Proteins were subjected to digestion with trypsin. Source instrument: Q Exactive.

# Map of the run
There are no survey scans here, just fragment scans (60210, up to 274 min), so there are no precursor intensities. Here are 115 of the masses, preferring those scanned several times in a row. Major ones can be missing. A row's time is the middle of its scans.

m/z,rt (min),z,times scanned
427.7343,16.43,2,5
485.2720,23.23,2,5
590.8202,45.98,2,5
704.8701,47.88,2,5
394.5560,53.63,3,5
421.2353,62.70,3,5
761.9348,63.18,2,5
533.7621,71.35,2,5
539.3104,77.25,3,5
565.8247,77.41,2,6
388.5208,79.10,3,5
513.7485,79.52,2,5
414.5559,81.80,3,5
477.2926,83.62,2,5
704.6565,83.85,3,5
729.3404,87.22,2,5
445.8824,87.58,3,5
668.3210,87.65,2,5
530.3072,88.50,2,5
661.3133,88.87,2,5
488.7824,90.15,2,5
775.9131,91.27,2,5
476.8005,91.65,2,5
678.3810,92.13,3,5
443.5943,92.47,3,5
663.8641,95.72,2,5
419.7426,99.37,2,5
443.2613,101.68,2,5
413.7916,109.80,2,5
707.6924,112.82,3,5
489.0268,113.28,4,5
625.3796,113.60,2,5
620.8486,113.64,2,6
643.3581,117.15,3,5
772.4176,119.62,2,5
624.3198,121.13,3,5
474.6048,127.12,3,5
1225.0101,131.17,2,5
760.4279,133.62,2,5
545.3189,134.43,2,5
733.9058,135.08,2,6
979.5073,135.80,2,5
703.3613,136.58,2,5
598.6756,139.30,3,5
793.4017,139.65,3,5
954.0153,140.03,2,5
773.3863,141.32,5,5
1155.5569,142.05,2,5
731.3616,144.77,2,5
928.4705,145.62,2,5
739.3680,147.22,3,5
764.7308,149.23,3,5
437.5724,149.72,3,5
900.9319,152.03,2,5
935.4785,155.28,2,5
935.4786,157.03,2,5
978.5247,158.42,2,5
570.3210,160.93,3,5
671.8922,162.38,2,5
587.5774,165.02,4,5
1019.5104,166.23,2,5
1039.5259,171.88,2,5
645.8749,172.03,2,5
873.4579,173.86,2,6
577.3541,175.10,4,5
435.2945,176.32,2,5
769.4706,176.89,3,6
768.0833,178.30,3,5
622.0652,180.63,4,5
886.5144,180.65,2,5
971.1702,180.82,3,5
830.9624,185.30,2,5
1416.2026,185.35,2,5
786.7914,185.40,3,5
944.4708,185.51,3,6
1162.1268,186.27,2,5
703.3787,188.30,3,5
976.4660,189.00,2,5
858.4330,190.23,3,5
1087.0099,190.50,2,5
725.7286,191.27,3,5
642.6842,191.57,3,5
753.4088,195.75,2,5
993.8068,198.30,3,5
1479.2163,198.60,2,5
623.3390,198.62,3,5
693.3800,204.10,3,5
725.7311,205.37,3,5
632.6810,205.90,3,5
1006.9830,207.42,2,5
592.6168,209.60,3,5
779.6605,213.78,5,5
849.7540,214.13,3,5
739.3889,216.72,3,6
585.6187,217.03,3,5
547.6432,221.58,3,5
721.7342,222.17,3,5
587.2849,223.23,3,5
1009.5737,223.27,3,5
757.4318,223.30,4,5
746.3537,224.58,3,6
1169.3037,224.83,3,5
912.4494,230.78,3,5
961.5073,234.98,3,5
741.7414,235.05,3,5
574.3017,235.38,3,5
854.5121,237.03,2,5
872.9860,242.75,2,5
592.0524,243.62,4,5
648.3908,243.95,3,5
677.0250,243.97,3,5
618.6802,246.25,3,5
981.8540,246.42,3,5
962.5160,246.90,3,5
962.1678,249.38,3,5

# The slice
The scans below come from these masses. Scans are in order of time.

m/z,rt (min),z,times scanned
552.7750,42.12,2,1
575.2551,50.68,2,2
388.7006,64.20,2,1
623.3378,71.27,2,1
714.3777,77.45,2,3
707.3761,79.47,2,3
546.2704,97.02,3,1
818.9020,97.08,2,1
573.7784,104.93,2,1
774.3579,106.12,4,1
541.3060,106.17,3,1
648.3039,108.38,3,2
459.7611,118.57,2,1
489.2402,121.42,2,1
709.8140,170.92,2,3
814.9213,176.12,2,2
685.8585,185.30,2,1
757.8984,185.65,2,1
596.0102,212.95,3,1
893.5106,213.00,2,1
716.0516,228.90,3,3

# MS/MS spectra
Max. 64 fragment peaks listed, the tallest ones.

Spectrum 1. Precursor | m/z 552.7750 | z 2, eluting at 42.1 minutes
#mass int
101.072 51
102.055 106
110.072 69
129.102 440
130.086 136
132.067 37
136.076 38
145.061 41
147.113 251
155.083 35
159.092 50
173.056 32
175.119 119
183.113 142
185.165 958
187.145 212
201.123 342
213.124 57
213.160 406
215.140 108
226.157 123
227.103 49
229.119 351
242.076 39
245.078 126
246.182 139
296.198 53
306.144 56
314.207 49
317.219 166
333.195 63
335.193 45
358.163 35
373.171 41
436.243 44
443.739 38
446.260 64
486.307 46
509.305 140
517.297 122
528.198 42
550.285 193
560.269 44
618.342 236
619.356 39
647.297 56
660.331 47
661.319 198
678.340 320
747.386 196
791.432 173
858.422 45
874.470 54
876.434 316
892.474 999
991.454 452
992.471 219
Plausible peptides: {"IDEETAEAVK": "secure"}
Assigned peaks: 102.06 [imm E] | 129.10 [y1-18] | 130.09 [y1-17] | 147.11 [y1] | 201.12 [a2] | 229.12 [b2] | 246.18 [y2] | 317.22 [y3] | 358.16 [b3] | 373.17 [TAEA internal] | 446.26 [y4] | 517.30 [y5] | 618.34 [y6] | 747.39 [y7] | 858.42 [y8-18] | 876.43 [y8] | 991.45 [y9]
Likely interfering peptide: IVTLQNTSTK/2 at m/z 552.82, with 213.16 [b2] | 314.21 [b3] | 335.19 [y3] | 436.24 [y4] | 550.29 [y5] | 678.34 [y6] | 791.43 [y7] | 892.47 [y8]

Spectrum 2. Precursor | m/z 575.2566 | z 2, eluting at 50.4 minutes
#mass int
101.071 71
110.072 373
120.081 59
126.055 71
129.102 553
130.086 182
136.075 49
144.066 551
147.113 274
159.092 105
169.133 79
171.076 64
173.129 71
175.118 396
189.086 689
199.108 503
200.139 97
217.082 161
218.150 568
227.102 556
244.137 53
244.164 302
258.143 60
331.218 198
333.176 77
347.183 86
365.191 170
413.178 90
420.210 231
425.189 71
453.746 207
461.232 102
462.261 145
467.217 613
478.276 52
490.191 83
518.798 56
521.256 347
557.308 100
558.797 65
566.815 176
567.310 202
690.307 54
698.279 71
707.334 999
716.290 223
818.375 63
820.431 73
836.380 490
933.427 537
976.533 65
Plausible peptides: {"DTPEWTSDAK": "secure"}
Assigned peaks: 129.10 [y1-18] | 130.09 [y1-17] | 147.11 [y1] | 159.09 [imm W] | 189.09 [a2] | 199.11 [TP internal] | 200.14 [y2-18] | 217.08 [b2] | 218.15 [y2] | 227.10 [PE internal] | 333.18 [y3] | 420.21 [y4] | 467.22 [y8^2] | 490.19 [WTSD internal] | 521.26 [y5] | 690.31 [y6-17] | 707.33 [y6] | 716.29 [PEWTSD internal] | 818.38 [y7-18] | 836.38 [y7] | 933.43 [y8]

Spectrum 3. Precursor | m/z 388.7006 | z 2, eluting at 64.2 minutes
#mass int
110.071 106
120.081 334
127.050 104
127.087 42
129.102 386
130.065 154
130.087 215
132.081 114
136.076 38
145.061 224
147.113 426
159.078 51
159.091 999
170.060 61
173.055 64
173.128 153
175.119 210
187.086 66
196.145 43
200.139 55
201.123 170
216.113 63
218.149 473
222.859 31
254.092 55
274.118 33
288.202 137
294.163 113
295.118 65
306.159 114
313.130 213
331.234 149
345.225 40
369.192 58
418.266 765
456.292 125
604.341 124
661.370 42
Plausible peptides: {"DGWSLAK": "secure"}
Assigned peaks: 129.10 [y1-18] | 130.09 [y1-17] | 145.06 [a2] | 147.11 [y1] | 159.09 [imm W] | 173.06 [b2] | 200.14 [y2-18] | 201.12 [y2-17] | 218.15 [y2] | 274.12 [WS internal] | 294.16 [y5-17^2] | 331.23 [y3] | 418.27 [y4] | 604.34 [y5] | 661.37 [y6]

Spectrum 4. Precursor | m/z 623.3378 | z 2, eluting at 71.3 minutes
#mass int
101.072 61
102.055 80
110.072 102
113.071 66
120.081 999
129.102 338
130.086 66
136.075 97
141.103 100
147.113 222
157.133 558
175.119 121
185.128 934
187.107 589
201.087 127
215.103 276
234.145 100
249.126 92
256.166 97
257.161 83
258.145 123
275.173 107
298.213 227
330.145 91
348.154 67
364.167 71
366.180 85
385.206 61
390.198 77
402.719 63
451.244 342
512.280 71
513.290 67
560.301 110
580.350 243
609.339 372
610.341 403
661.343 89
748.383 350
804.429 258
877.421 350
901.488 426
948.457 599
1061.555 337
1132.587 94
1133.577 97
Plausible peptides: {"IALAESTGLDQK": "favoured", "LALAESTGLDQK": "outside chance"}
Assigned peaks, assuming the first: 101.07 [imm Q] | 102.06 [imm E] | 129.10 [y1-18] | 130.09 [y1-17] | 147.11 [y1] | 157.13 [a2] | 185.13 [b2] | 201.09 [AE internal] | 256.17 [ALA internal] | 257.16 [y2-18] | 258.15 [y2-17] | 275.17 [y2] | 298.21 [b3] | 366.18 [y7-17^2] | 385.21 [ALAE internal] | 390.20 [y3] | 560.30 [y5] | 661.34 [y6] | 748.38 [y7] | 877.42 [y8] | 948.46 [y9] | 1061.56 [y10] | 1132.59 [y11]

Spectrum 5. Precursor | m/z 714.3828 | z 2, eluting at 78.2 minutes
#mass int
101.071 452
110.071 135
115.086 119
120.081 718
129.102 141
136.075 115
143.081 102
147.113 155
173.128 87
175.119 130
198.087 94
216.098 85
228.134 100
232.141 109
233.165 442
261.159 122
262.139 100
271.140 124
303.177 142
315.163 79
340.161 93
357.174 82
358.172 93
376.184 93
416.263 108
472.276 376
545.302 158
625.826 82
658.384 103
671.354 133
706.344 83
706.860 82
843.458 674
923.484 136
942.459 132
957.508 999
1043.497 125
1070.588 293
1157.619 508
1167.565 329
Plausible peptides: unknown

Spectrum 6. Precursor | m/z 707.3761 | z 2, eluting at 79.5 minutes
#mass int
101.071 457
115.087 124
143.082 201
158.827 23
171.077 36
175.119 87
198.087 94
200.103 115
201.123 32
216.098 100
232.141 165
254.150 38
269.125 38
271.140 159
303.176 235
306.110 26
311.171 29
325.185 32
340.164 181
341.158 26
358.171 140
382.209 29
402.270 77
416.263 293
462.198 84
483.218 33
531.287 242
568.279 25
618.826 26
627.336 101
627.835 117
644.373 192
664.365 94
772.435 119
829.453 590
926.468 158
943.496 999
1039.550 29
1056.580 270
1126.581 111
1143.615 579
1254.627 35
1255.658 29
Plausible peptides: {"AAQSLNGQLDIAGR": "secure"}
Assigned peaks: 101.07 [imm Q] | 115.09 [a2] | 143.08 [b2] | 175.12 [y1] | 198.09 [QS-18 internal] | 200.10 [AQ internal] | 201.12 [SL internal] | 216.10 [QS internal] | 232.14 [y2] | 271.14 [b3] | 303.18 [y3] | 340.16 [b4-18] | 358.17 [b4] | 416.26 [y4] | 531.29 [y5] | 644.37 [y6] | 772.44 [y7] | 829.45 [y8] | 926.47 [y9-17] | 943.50 [y9] | 1039.55 [y10-17] | 1056.58 [y10] | 1126.58 [y11-17] | 1143.62 [y11]

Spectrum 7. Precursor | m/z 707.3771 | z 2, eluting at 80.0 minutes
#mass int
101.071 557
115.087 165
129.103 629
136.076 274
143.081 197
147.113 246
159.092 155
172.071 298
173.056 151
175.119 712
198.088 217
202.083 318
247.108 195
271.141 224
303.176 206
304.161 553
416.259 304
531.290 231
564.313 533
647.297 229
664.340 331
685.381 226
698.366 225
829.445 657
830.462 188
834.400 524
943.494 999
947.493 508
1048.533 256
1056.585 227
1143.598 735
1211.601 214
Same precursor as scan 6 and at about the same time. Shared peaks include scan 6's y1, y3, y4, y5, y8, y9, y10 and y11.
Plausible peptides: {"AAQSLNGQLDIAGR": "secure"}
Assigned peaks: 101.07 [imm Q] | 115.09 [a2] | 143.08 [b2] | 172.07 [NG internal] | 175.12 [y1] | 271.14 [b3] | 303.18 [y3] | 416.26 [y4] | 531.29 [y5] | 698.37 [p-18^2] | 829.45 [y8] | 943.49 [y9] | 1056.59 [y10] | 1143.60 [y11]

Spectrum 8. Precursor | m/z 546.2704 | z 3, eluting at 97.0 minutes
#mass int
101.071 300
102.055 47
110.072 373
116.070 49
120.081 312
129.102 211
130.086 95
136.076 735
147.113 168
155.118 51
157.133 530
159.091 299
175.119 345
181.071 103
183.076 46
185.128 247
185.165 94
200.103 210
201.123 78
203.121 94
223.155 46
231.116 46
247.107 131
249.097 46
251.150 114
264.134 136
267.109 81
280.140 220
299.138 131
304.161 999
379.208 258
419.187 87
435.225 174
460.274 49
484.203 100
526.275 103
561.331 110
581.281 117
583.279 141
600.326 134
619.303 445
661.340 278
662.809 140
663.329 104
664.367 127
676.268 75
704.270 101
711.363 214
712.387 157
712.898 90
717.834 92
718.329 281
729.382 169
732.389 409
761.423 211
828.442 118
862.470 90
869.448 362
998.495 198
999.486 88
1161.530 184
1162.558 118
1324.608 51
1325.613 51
Plausible peptides: {"LAQYYEHLSIDER": "secure"}
Assigned peaks: 101.07 [imm Q] | 102.06 [imm E] | 110.07 [imm H] | 136.08 [imm Y] | 157.13 [a2] | 175.12 [y1] | 185.13 [b2] | 200.10 [AQ internal] | 201.12 [LS internal] | 223.16 [HL-28 internal] | 249.10 [EH-18 internal] | 251.15 [HL internal] | 267.11 [EH internal] | 304.16 [y2] | 419.19 [y3] | 435.23 [y7^2] | 581.28 [y9^2] | 619.30 [y5] | 662.81 [y10^2] | 717.83 [y11-18^2] | 718.33 [y11-17^2] | 732.39 [y6] | 869.45 [y7] | 998.50 [y8] | 1324.61 [y10] | 1325.61 [y10 isotope]

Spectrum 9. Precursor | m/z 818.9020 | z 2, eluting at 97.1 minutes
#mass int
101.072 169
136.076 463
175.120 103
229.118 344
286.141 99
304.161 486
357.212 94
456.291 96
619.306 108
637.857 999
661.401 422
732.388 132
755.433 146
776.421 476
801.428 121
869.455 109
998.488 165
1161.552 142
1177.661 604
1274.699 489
Same neutral mass as scan 8, at another charge and at about the same time. The peaks in common include scan 8's y1, y2, y5, y6 and y8.
Plausible peptides: {"LAQYYEHLSIDER": "secure"}
Assigned peaks: 101.07 [imm Q] | 136.08 [imm Y] | 175.12 [y1] | 304.16 [y2] | 619.31 [y5] | 732.39 [y6] | 998.49 [y8] | 1161.55 [y9]

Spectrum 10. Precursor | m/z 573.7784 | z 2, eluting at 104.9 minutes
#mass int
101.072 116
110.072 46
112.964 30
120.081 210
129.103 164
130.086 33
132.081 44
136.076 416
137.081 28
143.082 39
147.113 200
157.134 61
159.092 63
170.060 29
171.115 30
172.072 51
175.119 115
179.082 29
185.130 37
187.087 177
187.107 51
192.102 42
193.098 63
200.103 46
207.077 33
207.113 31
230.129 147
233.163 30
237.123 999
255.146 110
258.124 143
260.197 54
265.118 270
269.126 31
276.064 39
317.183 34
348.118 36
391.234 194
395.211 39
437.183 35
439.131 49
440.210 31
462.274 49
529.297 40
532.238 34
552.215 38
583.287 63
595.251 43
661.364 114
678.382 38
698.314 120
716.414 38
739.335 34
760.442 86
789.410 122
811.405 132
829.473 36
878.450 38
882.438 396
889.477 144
Plausible peptides: {"TYAIDC(+57.02)YLK": "secure"}
Assigned peaks: 129.10 [y1-18] | 130.09 [y1-17] | 136.08 [imm Y] | 137.08 [imm Y isotope] | 147.11 [y1] | 157.13 [AI-28 internal] | 185.13 [AI internal] | 237.12 [a2] | 260.20 [y2] | 265.12 [b2] | 276.06 [DC(+57.02) internal] | 437.18 [C(+57.02)YL internal] | 439.13 [DC(+57.02)Y internal] | 552.22 [IDC(+57.02)Y internal] | 583.29 [y4] | 698.31 [y5] | 811.41 [y6] | 882.44 [y7]

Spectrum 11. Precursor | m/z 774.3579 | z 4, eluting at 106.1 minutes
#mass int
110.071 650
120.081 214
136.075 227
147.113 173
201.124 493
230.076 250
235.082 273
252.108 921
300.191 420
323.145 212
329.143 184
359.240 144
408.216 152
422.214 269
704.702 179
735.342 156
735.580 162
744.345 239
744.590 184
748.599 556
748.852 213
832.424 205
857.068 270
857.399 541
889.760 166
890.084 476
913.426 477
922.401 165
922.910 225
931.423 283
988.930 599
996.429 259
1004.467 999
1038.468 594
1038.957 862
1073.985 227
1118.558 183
Plausible peptides: no confident match

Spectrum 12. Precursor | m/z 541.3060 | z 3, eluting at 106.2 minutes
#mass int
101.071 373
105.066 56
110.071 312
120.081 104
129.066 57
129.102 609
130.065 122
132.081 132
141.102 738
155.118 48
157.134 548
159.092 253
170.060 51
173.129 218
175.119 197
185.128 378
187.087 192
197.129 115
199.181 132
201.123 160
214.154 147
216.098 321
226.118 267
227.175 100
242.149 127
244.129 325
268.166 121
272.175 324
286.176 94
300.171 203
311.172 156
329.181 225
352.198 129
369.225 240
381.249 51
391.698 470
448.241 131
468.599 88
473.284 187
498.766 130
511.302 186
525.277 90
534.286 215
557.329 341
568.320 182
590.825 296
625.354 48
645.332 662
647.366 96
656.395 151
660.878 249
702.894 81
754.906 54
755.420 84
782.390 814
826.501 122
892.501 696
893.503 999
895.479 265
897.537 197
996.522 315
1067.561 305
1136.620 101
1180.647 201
Plausible peptides: {"LSQILATIHGDNLAR": "secure"}
Assigned peaks: 101.07 [imm Q] | 110.07 [imm H] | 173.13 [a2] | 175.12 [y1] | 201.12 [b2] | 268.17 [LAT-18 internal] | 286.18 [LAT internal] | 311.17 [b3-18] | 329.18 [b3] | 352.20 [TIH internal] | 391.70 [y7^2] | 448.24 [y8^2] | 473.28 [y4] | 498.77 [y9^2] | 525.28 [y10-18^2] | 534.29 [y10^2] | 590.83 [y11^2] | 645.33 [y6] | 647.37 [y12^2] | 754.91 [y14^2] | 782.39 [y7] | 895.48 [y8] | 996.52 [y9] | 1067.56 [y10] | 1180.65 [y11]

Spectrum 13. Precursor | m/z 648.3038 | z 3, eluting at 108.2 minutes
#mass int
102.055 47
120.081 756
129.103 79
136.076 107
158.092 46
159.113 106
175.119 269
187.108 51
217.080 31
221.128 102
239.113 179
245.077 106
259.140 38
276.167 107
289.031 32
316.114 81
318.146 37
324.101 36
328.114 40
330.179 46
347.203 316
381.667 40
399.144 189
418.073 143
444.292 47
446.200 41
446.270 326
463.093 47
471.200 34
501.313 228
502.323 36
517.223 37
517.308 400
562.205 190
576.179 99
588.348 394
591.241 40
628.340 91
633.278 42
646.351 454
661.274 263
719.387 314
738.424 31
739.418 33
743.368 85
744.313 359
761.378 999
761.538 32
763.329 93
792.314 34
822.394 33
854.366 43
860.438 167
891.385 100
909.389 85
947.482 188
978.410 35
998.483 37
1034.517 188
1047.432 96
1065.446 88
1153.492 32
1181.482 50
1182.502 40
Plausible peptides: {"THC(+57.02)YVTFSSVDEAVATR": "secure"}
Assigned peaks: 102.06 [imm E] | 120.08 [imm F] | 136.08 [imm Y] | 158.09 [y1-17] | 159.11 [SV-28 internal] | 175.12 [y1] | 187.11 [SV internal] | 217.08 [DE-28 internal] | 239.11 [b2] | 245.08 [DE internal] | 259.14 [y2-17] | 276.17 [y2] | 316.11 [DEA internal] | 324.10 [C(+57.02)Y internal] | 330.18 [y3-17] | 347.20 [y3] | 381.67 [b6^2] | 399.14 [b3] | 446.20 [b7-18^2] | 446.27 [y4] | 517.31 [y5] | 562.21 [b4] | 628.34 [y6-18] | 633.28 [a5] | 646.35 [y6] | 661.27 [b5] | 743.37 [y7-18] | 744.31 [b6-18] | 761.38 [y7] | 860.44 [y8] | 891.39 [b7-18] | 909.39 [b7] | 947.48 [y9] | 978.41 [b8-18] | 1034.52 [y10] | 1065.45 [b9-18]

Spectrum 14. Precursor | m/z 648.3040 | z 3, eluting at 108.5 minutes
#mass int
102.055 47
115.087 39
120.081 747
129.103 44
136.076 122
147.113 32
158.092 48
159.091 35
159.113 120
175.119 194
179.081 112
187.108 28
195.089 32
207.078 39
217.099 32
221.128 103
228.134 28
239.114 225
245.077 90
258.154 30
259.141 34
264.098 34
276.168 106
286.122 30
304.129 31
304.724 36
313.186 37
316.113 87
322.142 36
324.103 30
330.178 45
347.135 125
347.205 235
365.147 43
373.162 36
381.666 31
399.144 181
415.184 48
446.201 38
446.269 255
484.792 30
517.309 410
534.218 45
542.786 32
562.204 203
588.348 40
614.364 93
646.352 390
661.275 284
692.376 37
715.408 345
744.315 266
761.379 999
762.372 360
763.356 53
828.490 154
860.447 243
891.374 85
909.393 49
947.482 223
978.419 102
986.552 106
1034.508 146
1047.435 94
The same precursor as scan 13 and at about the same time. Recurring here: that scan's y3, y4, y5, y6, y7, y8, y9 and y10.
Plausible peptides: {"THC(+57.02)YVTFSSVDEAVATR": "secure"}
Assigned peaks: 102.06 [imm E] | 120.08 [imm F] | 136.08 [imm Y] | 158.09 [y1-17] | 159.11 [SV-28 internal] | 175.12 [y1] | 187.11 [SV internal] | 239.11 [b2] | 245.08 [DE internal] | 258.15 [y2-18] | 259.14 [y2-17] | 276.17 [y2] | 316.11 [DEA internal] | 322.14 [b5-18^2] | 324.10 [C(+57.02)Y internal] | 330.18 [y3-17] | 347.21 [y3] | 381.67 [b6^2] | 399.14 [b3] | 415.18 [VDEA internal] | 446.20 [b7-18^2] | 446.27 [y4] | 517.31 [y5] | 562.20 [b4] | 646.35 [y6] | 661.28 [b5] | 744.32 [b6-18] | 761.38 [y7] | 860.45 [y8] | 891.37 [b7-18] | 909.39 [b7] | 947.48 [y9] | 978.42 [b8-18] | 1034.51 [y10]

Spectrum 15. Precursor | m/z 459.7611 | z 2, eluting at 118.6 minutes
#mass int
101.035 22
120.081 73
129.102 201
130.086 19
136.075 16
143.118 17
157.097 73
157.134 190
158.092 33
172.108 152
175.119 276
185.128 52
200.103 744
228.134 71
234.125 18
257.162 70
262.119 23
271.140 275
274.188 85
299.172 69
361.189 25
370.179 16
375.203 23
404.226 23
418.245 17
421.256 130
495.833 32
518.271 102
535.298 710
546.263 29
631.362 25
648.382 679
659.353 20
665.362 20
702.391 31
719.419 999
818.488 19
Plausible peptides: {"(+43.01)-GVAINFVR": "probable"}
Assigned peaks: 101.04 [b1] | 120.08 [imm F] | 157.13 [AI-28 internal] | 158.09 [y1-17] | 172.11 [a2] | 175.12 [y1] | 185.13 [AI internal] | 200.10 [b2] | 228.13 [IN internal] | 234.13 [NF-28 internal] | 257.16 [y2-17] | 262.12 [NF internal] | 271.14 [b3] | 274.19 [y2] | 299.17 [AIN internal] | 361.19 [NFV internal] | 375.20 [INF internal] | 404.23 [y3-17] | 421.26 [y3] | 518.27 [y4-17] | 535.30 [y4] | 631.36 [y5-17] | 648.38 [y5] | 702.39 [y6-17] | 719.42 [y6] | 818.49 [y7]

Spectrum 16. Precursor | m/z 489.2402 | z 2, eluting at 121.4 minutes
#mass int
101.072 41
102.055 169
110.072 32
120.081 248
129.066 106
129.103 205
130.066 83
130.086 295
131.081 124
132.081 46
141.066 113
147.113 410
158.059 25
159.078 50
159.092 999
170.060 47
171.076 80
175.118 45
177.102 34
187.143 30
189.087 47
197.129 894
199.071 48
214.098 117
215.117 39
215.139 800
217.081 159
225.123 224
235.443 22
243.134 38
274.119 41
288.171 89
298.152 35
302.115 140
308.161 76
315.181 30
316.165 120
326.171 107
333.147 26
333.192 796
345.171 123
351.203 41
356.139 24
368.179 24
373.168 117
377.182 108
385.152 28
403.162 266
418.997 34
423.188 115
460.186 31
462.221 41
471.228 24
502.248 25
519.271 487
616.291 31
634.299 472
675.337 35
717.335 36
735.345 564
Plausible peptides: {"ELTDWWK": "probable"}
Assigned peaks: 102.06 [a1] | 129.10 [y1-18] | 130.09 [y1-17] | 147.11 [y1] | 159.09 [imm W] | 189.09 [TD-28 internal] | 199.07 [TD-18 internal] | 215.14 [a2] | 217.08 [TD internal] | 225.12 [b2-18] | 243.13 [b2] | 274.12 [DW-28 internal] | 302.12 [DW internal] | 315.18 [y2-18] | 316.17 [y2-17] | 326.17 [b3-18] | 333.19 [y2] | 345.17 [WW-28 internal] | 368.18 [y5^2] | 373.17 [WW internal] | 385.15 [TDW-18 internal] | 403.16 [TDW internal] | 502.25 [y3-17] | 519.27 [y3] | 616.29 [y4-18] | 634.30 [y4] | 717.34 [y5-18] | 735.35 [y5]

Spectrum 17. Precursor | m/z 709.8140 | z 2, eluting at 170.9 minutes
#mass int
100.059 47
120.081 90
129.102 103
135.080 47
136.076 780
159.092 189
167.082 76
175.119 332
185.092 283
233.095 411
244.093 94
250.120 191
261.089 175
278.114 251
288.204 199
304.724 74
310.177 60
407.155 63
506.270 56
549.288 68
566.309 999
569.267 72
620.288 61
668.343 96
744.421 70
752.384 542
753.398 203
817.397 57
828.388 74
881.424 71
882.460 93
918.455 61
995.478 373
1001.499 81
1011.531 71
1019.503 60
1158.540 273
Plausible peptides: {"EMYNEWPFFR": "secure"}
Assigned peaks: 120.08 [imm F] | 136.08 [imm Y] | 159.09 [imm W] | 175.12 [y1] | 233.10 [a2] | 244.09 [NE internal] | 250.12 [YN-28 internal] | 261.09 [b2] | 278.11 [YN internal] | 407.16 [YNE internal] | 549.29 [y4-17] | 566.31 [y4] | 752.38 [y5] | 881.42 [y6] | 995.48 [y7] | 1158.54 [y8]

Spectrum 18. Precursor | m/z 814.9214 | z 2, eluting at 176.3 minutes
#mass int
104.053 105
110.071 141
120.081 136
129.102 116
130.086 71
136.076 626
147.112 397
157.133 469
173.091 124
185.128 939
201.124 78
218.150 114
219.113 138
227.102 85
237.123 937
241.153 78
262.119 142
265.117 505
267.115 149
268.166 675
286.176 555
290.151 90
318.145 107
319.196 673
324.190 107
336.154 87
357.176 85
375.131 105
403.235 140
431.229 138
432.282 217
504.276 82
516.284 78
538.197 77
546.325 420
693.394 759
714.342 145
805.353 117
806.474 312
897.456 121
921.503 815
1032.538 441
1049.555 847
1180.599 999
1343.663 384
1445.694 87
Plausible peptides: {"LATYMQDIFNITAK": "secure"}
Assigned peaks: 104.05 [imm M] | 120.08 [imm F] | 129.10 [y1-18] | 130.09 [y1-17] | 136.08 [imm Y] | 147.11 [y1] | 157.13 [a2] | 173.09 [AT internal] | 185.13 [b2] | 201.12 [y2-17] | 218.15 [y2] | 237.12 [TY-28 internal] | 262.12 [FN internal] | 265.12 [TY internal] | 268.17 [b3-18] | 286.18 [b3] | 318.15 [ATY-18 internal] | 319.20 [y3] | 336.15 [ATY internal] | 357.18 [QDI internal] | 375.13 [MQD internal] | 431.23 [b4-18] | 432.28 [y4] | 516.28 [y9-18^2] | 538.20 [YMQD internal] | 546.33 [y5] | 693.39 [y6] | 714.34 [y12-17^2] | 805.35 [b7-18] | 806.47 [y7] | 921.50 [y8] | 1032.54 [y9-17] | 1049.56 [y9] | 1180.60 [y10] | 1343.66 [y11]

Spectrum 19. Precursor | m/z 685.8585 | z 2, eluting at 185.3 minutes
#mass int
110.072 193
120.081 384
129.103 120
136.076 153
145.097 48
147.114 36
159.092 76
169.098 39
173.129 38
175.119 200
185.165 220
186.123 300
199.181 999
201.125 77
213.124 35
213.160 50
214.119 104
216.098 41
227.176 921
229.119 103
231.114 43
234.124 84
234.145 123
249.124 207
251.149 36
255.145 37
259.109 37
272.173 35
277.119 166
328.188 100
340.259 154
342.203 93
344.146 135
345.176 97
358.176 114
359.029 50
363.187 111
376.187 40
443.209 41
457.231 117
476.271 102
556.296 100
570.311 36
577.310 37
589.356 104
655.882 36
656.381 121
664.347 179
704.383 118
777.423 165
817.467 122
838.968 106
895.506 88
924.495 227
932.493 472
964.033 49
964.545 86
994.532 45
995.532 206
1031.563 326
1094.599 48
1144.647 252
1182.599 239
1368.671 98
Plausible peptides: {"EFVAFLSAFSPR": "secure"}
Assigned peaks: 120.08 [imm F] | 175.12 [y1] | 249.12 [a2] | 255.15 [y2-17] | 259.11 [b2-18] | 272.17 [y2] | 277.12 [b2] | 358.18 [b3-18] | 376.19 [b3] | 577.31 [y5] | 664.35 [y6] | 777.42 [y7] | 924.50 [y8] | 995.53 [y9] | 1094.60 [y10]
Likely interfering peptide: LLLVDIDLLESK/2 at m/z 685.91, with 147.11 [y1] | 227.18 [b2] | 234.15 [y2] | 340.26 [b3] | 363.19 [y3] | 476.27 [y4] | 589.36 [y5] | 704.38 [y6] | 817.47 [y7] | 932.49 [y8] | 1031.56 [y9] | 1144.65 [y10]

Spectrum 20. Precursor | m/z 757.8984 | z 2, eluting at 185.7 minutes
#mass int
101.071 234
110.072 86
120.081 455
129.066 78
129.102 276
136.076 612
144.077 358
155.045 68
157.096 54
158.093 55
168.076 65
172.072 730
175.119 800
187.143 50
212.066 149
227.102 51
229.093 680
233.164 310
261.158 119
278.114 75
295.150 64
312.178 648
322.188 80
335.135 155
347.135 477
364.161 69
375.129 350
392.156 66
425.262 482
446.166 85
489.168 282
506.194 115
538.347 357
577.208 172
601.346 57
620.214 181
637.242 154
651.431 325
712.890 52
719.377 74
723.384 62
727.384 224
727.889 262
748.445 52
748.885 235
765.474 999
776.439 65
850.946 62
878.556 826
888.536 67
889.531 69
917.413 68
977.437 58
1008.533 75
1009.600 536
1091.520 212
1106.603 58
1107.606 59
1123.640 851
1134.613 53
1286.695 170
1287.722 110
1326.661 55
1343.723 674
Plausible peptides: {"(+43.01)-QGYNMLNLLIHR": "probable"}
Assigned peaks: 101.07 [imm Q] | 110.07 [imm H] | 136.08 [imm Y] | 144.08 [a1] | 158.09 [y1-17] | 172.07 [b1] | 175.12 [y1] | 212.07 [b2-17] | 229.09 [b2] | 278.11 [YN internal] | 295.15 [y2-17] | 312.18 [y2] | 335.14 [GYN internal] | 364.16 [a3] | 375.13 [b3-17] | 392.16 [b3] | 425.26 [y3] | 489.17 [b4-17] | 506.19 [b4] | 538.35 [y4] | 620.21 [b5-17] | 637.24 [b5] | 651.43 [y5] | 748.45 [y6-17] | 748.89 [p-18^2] | 765.47 [y6] | 878.56 [y7] | 1009.60 [y8] | 1106.60 [y9-17] | 1107.61 [y9-17 isotope] | 1123.64 [y9] | 1286.70 [y10] | 1343.72 [y11]

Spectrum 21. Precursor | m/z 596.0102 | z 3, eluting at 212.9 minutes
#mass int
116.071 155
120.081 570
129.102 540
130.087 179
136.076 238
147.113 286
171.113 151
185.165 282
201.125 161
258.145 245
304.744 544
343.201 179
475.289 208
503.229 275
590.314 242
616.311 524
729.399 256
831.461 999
Plausible peptides: {"C(+57.02)ITQLLLLGAIDSIQK": "probable"}
Assigned peaks: 129.10 [y1-18] | 130.09 [y1-17] | 147.11 [y1] | 171.11 [LG internal] | 201.13 [SI internal] | 258.15 [y2-17] | 343.20 [y6-18^2] | 475.29 [y4] | 503.23 [b4] | 590.31 [y5] | 616.31 [b5] | 729.40 [b6] | 831.46 [y8]

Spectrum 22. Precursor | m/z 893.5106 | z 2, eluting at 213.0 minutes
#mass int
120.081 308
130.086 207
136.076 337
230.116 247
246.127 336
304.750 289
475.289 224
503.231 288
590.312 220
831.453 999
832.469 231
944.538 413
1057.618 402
Same neutral mass as scan 21, in a different charge state and at about the same time. The peaks in common include scan 21's b4, y4, y5 and y8.
Plausible peptides: {"C(+57.02)ITQLLLLGAIDSIQK": "probable"}
Assigned peaks: 130.09 [y1-17] | 246.13 [a2] | 475.29 [y4] | 503.23 [b4] | 590.31 [y5] | 831.45 [y8] | 944.54 [y9] | 1057.62 [y10]

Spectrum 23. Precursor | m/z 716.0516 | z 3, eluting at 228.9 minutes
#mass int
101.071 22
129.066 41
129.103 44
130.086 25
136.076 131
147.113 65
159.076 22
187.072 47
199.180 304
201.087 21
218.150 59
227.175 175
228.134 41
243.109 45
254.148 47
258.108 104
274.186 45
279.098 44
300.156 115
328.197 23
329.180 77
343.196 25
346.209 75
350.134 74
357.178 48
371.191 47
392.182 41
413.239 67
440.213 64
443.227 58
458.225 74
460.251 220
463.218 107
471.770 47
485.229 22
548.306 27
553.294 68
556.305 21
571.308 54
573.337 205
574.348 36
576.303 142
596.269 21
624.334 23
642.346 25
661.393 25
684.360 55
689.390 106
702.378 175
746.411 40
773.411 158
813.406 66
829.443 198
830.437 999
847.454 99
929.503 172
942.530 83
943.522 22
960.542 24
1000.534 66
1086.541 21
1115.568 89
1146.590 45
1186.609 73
Plausible peptides: {"ILYDALGTLADAVGAELNQAK": "secure"}
Assigned peaks: 101.07 [imm Q] | 129.07 [GA internal] | 129.10 [y1-18] | 130.09 [y1-17] | 136.08 [imm Y] | 147.11 [y1] | 159.08 [GT internal] | 187.07 [DA internal] | 199.18 [a2] | 201.09 [AE internal] | 218.15 [y2] | 227.18 [b2] | 228.13 [LN internal] | 243.11 [NQ internal] | 258.11 [ADA internal] | 279.10 [YD internal] | 300.16 [DAL internal] | 328.20 [y3-18] | 329.18 [y3-17] | 343.20 [ALGT internal] | 346.21 [y3] | 350.13 [YDA internal] | 357.18 [ELN internal] | 371.19 [LADA internal] | 392.18 [LYD internal] | 443.23 [y4-17] | 460.25 [y4] | 463.22 [LYDA internal] | 548.31 [a5] | 556.31 [y5-17] | 573.34 [y5] | 576.30 [b5] | 661.39 [a6] | 684.36 [y6-18] | 689.39 [b6] | 702.38 [y6] | 746.41 [b7] | 773.41 [y7] | 813.41 [y8-17] | 829.44 [b8-18] | 830.44 [y8] | 847.45 [b8] | 929.50 [y9] | 942.53 [b9-18] | 960.54 [b9] | 1000.53 [y10] | 1115.57 [y11] | 1186.61 [y12]

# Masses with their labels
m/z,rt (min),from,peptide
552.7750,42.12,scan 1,IDEETAEAVK
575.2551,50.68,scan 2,DTPEWTSDAK
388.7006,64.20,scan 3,DGWSLAK
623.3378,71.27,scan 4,IALAESTGLDQK (I or L uncertain)
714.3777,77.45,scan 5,unknown
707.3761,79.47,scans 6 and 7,AAQSLNGQLDIAGR
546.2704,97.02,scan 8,LAQYYEHLSIDER
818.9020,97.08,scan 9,LAQYYEHLSIDER
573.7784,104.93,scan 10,TYAIDC(+57.02)YLK
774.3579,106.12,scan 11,unknown
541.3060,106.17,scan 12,LSQILATIHGDNLAR
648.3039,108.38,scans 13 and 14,THC(+57.02)YVTFSSVDEAVATR
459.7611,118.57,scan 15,(+43.01)-GVAINFVR
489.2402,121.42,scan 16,ELTDWWK
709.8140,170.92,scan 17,EMYNEWPFFR
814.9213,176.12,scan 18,LATYMQDIFNITAK
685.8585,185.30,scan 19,EFVAFLSAFSPR
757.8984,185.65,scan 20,(+43.01)-QGYNMLNLLIHR
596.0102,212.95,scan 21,C(+57.02)ITQLLLLGAIDSIQK
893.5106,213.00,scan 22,C(+57.02)ITQLLLLGAIDSIQK
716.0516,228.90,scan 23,ILYDALGTLADAVGAELNQAK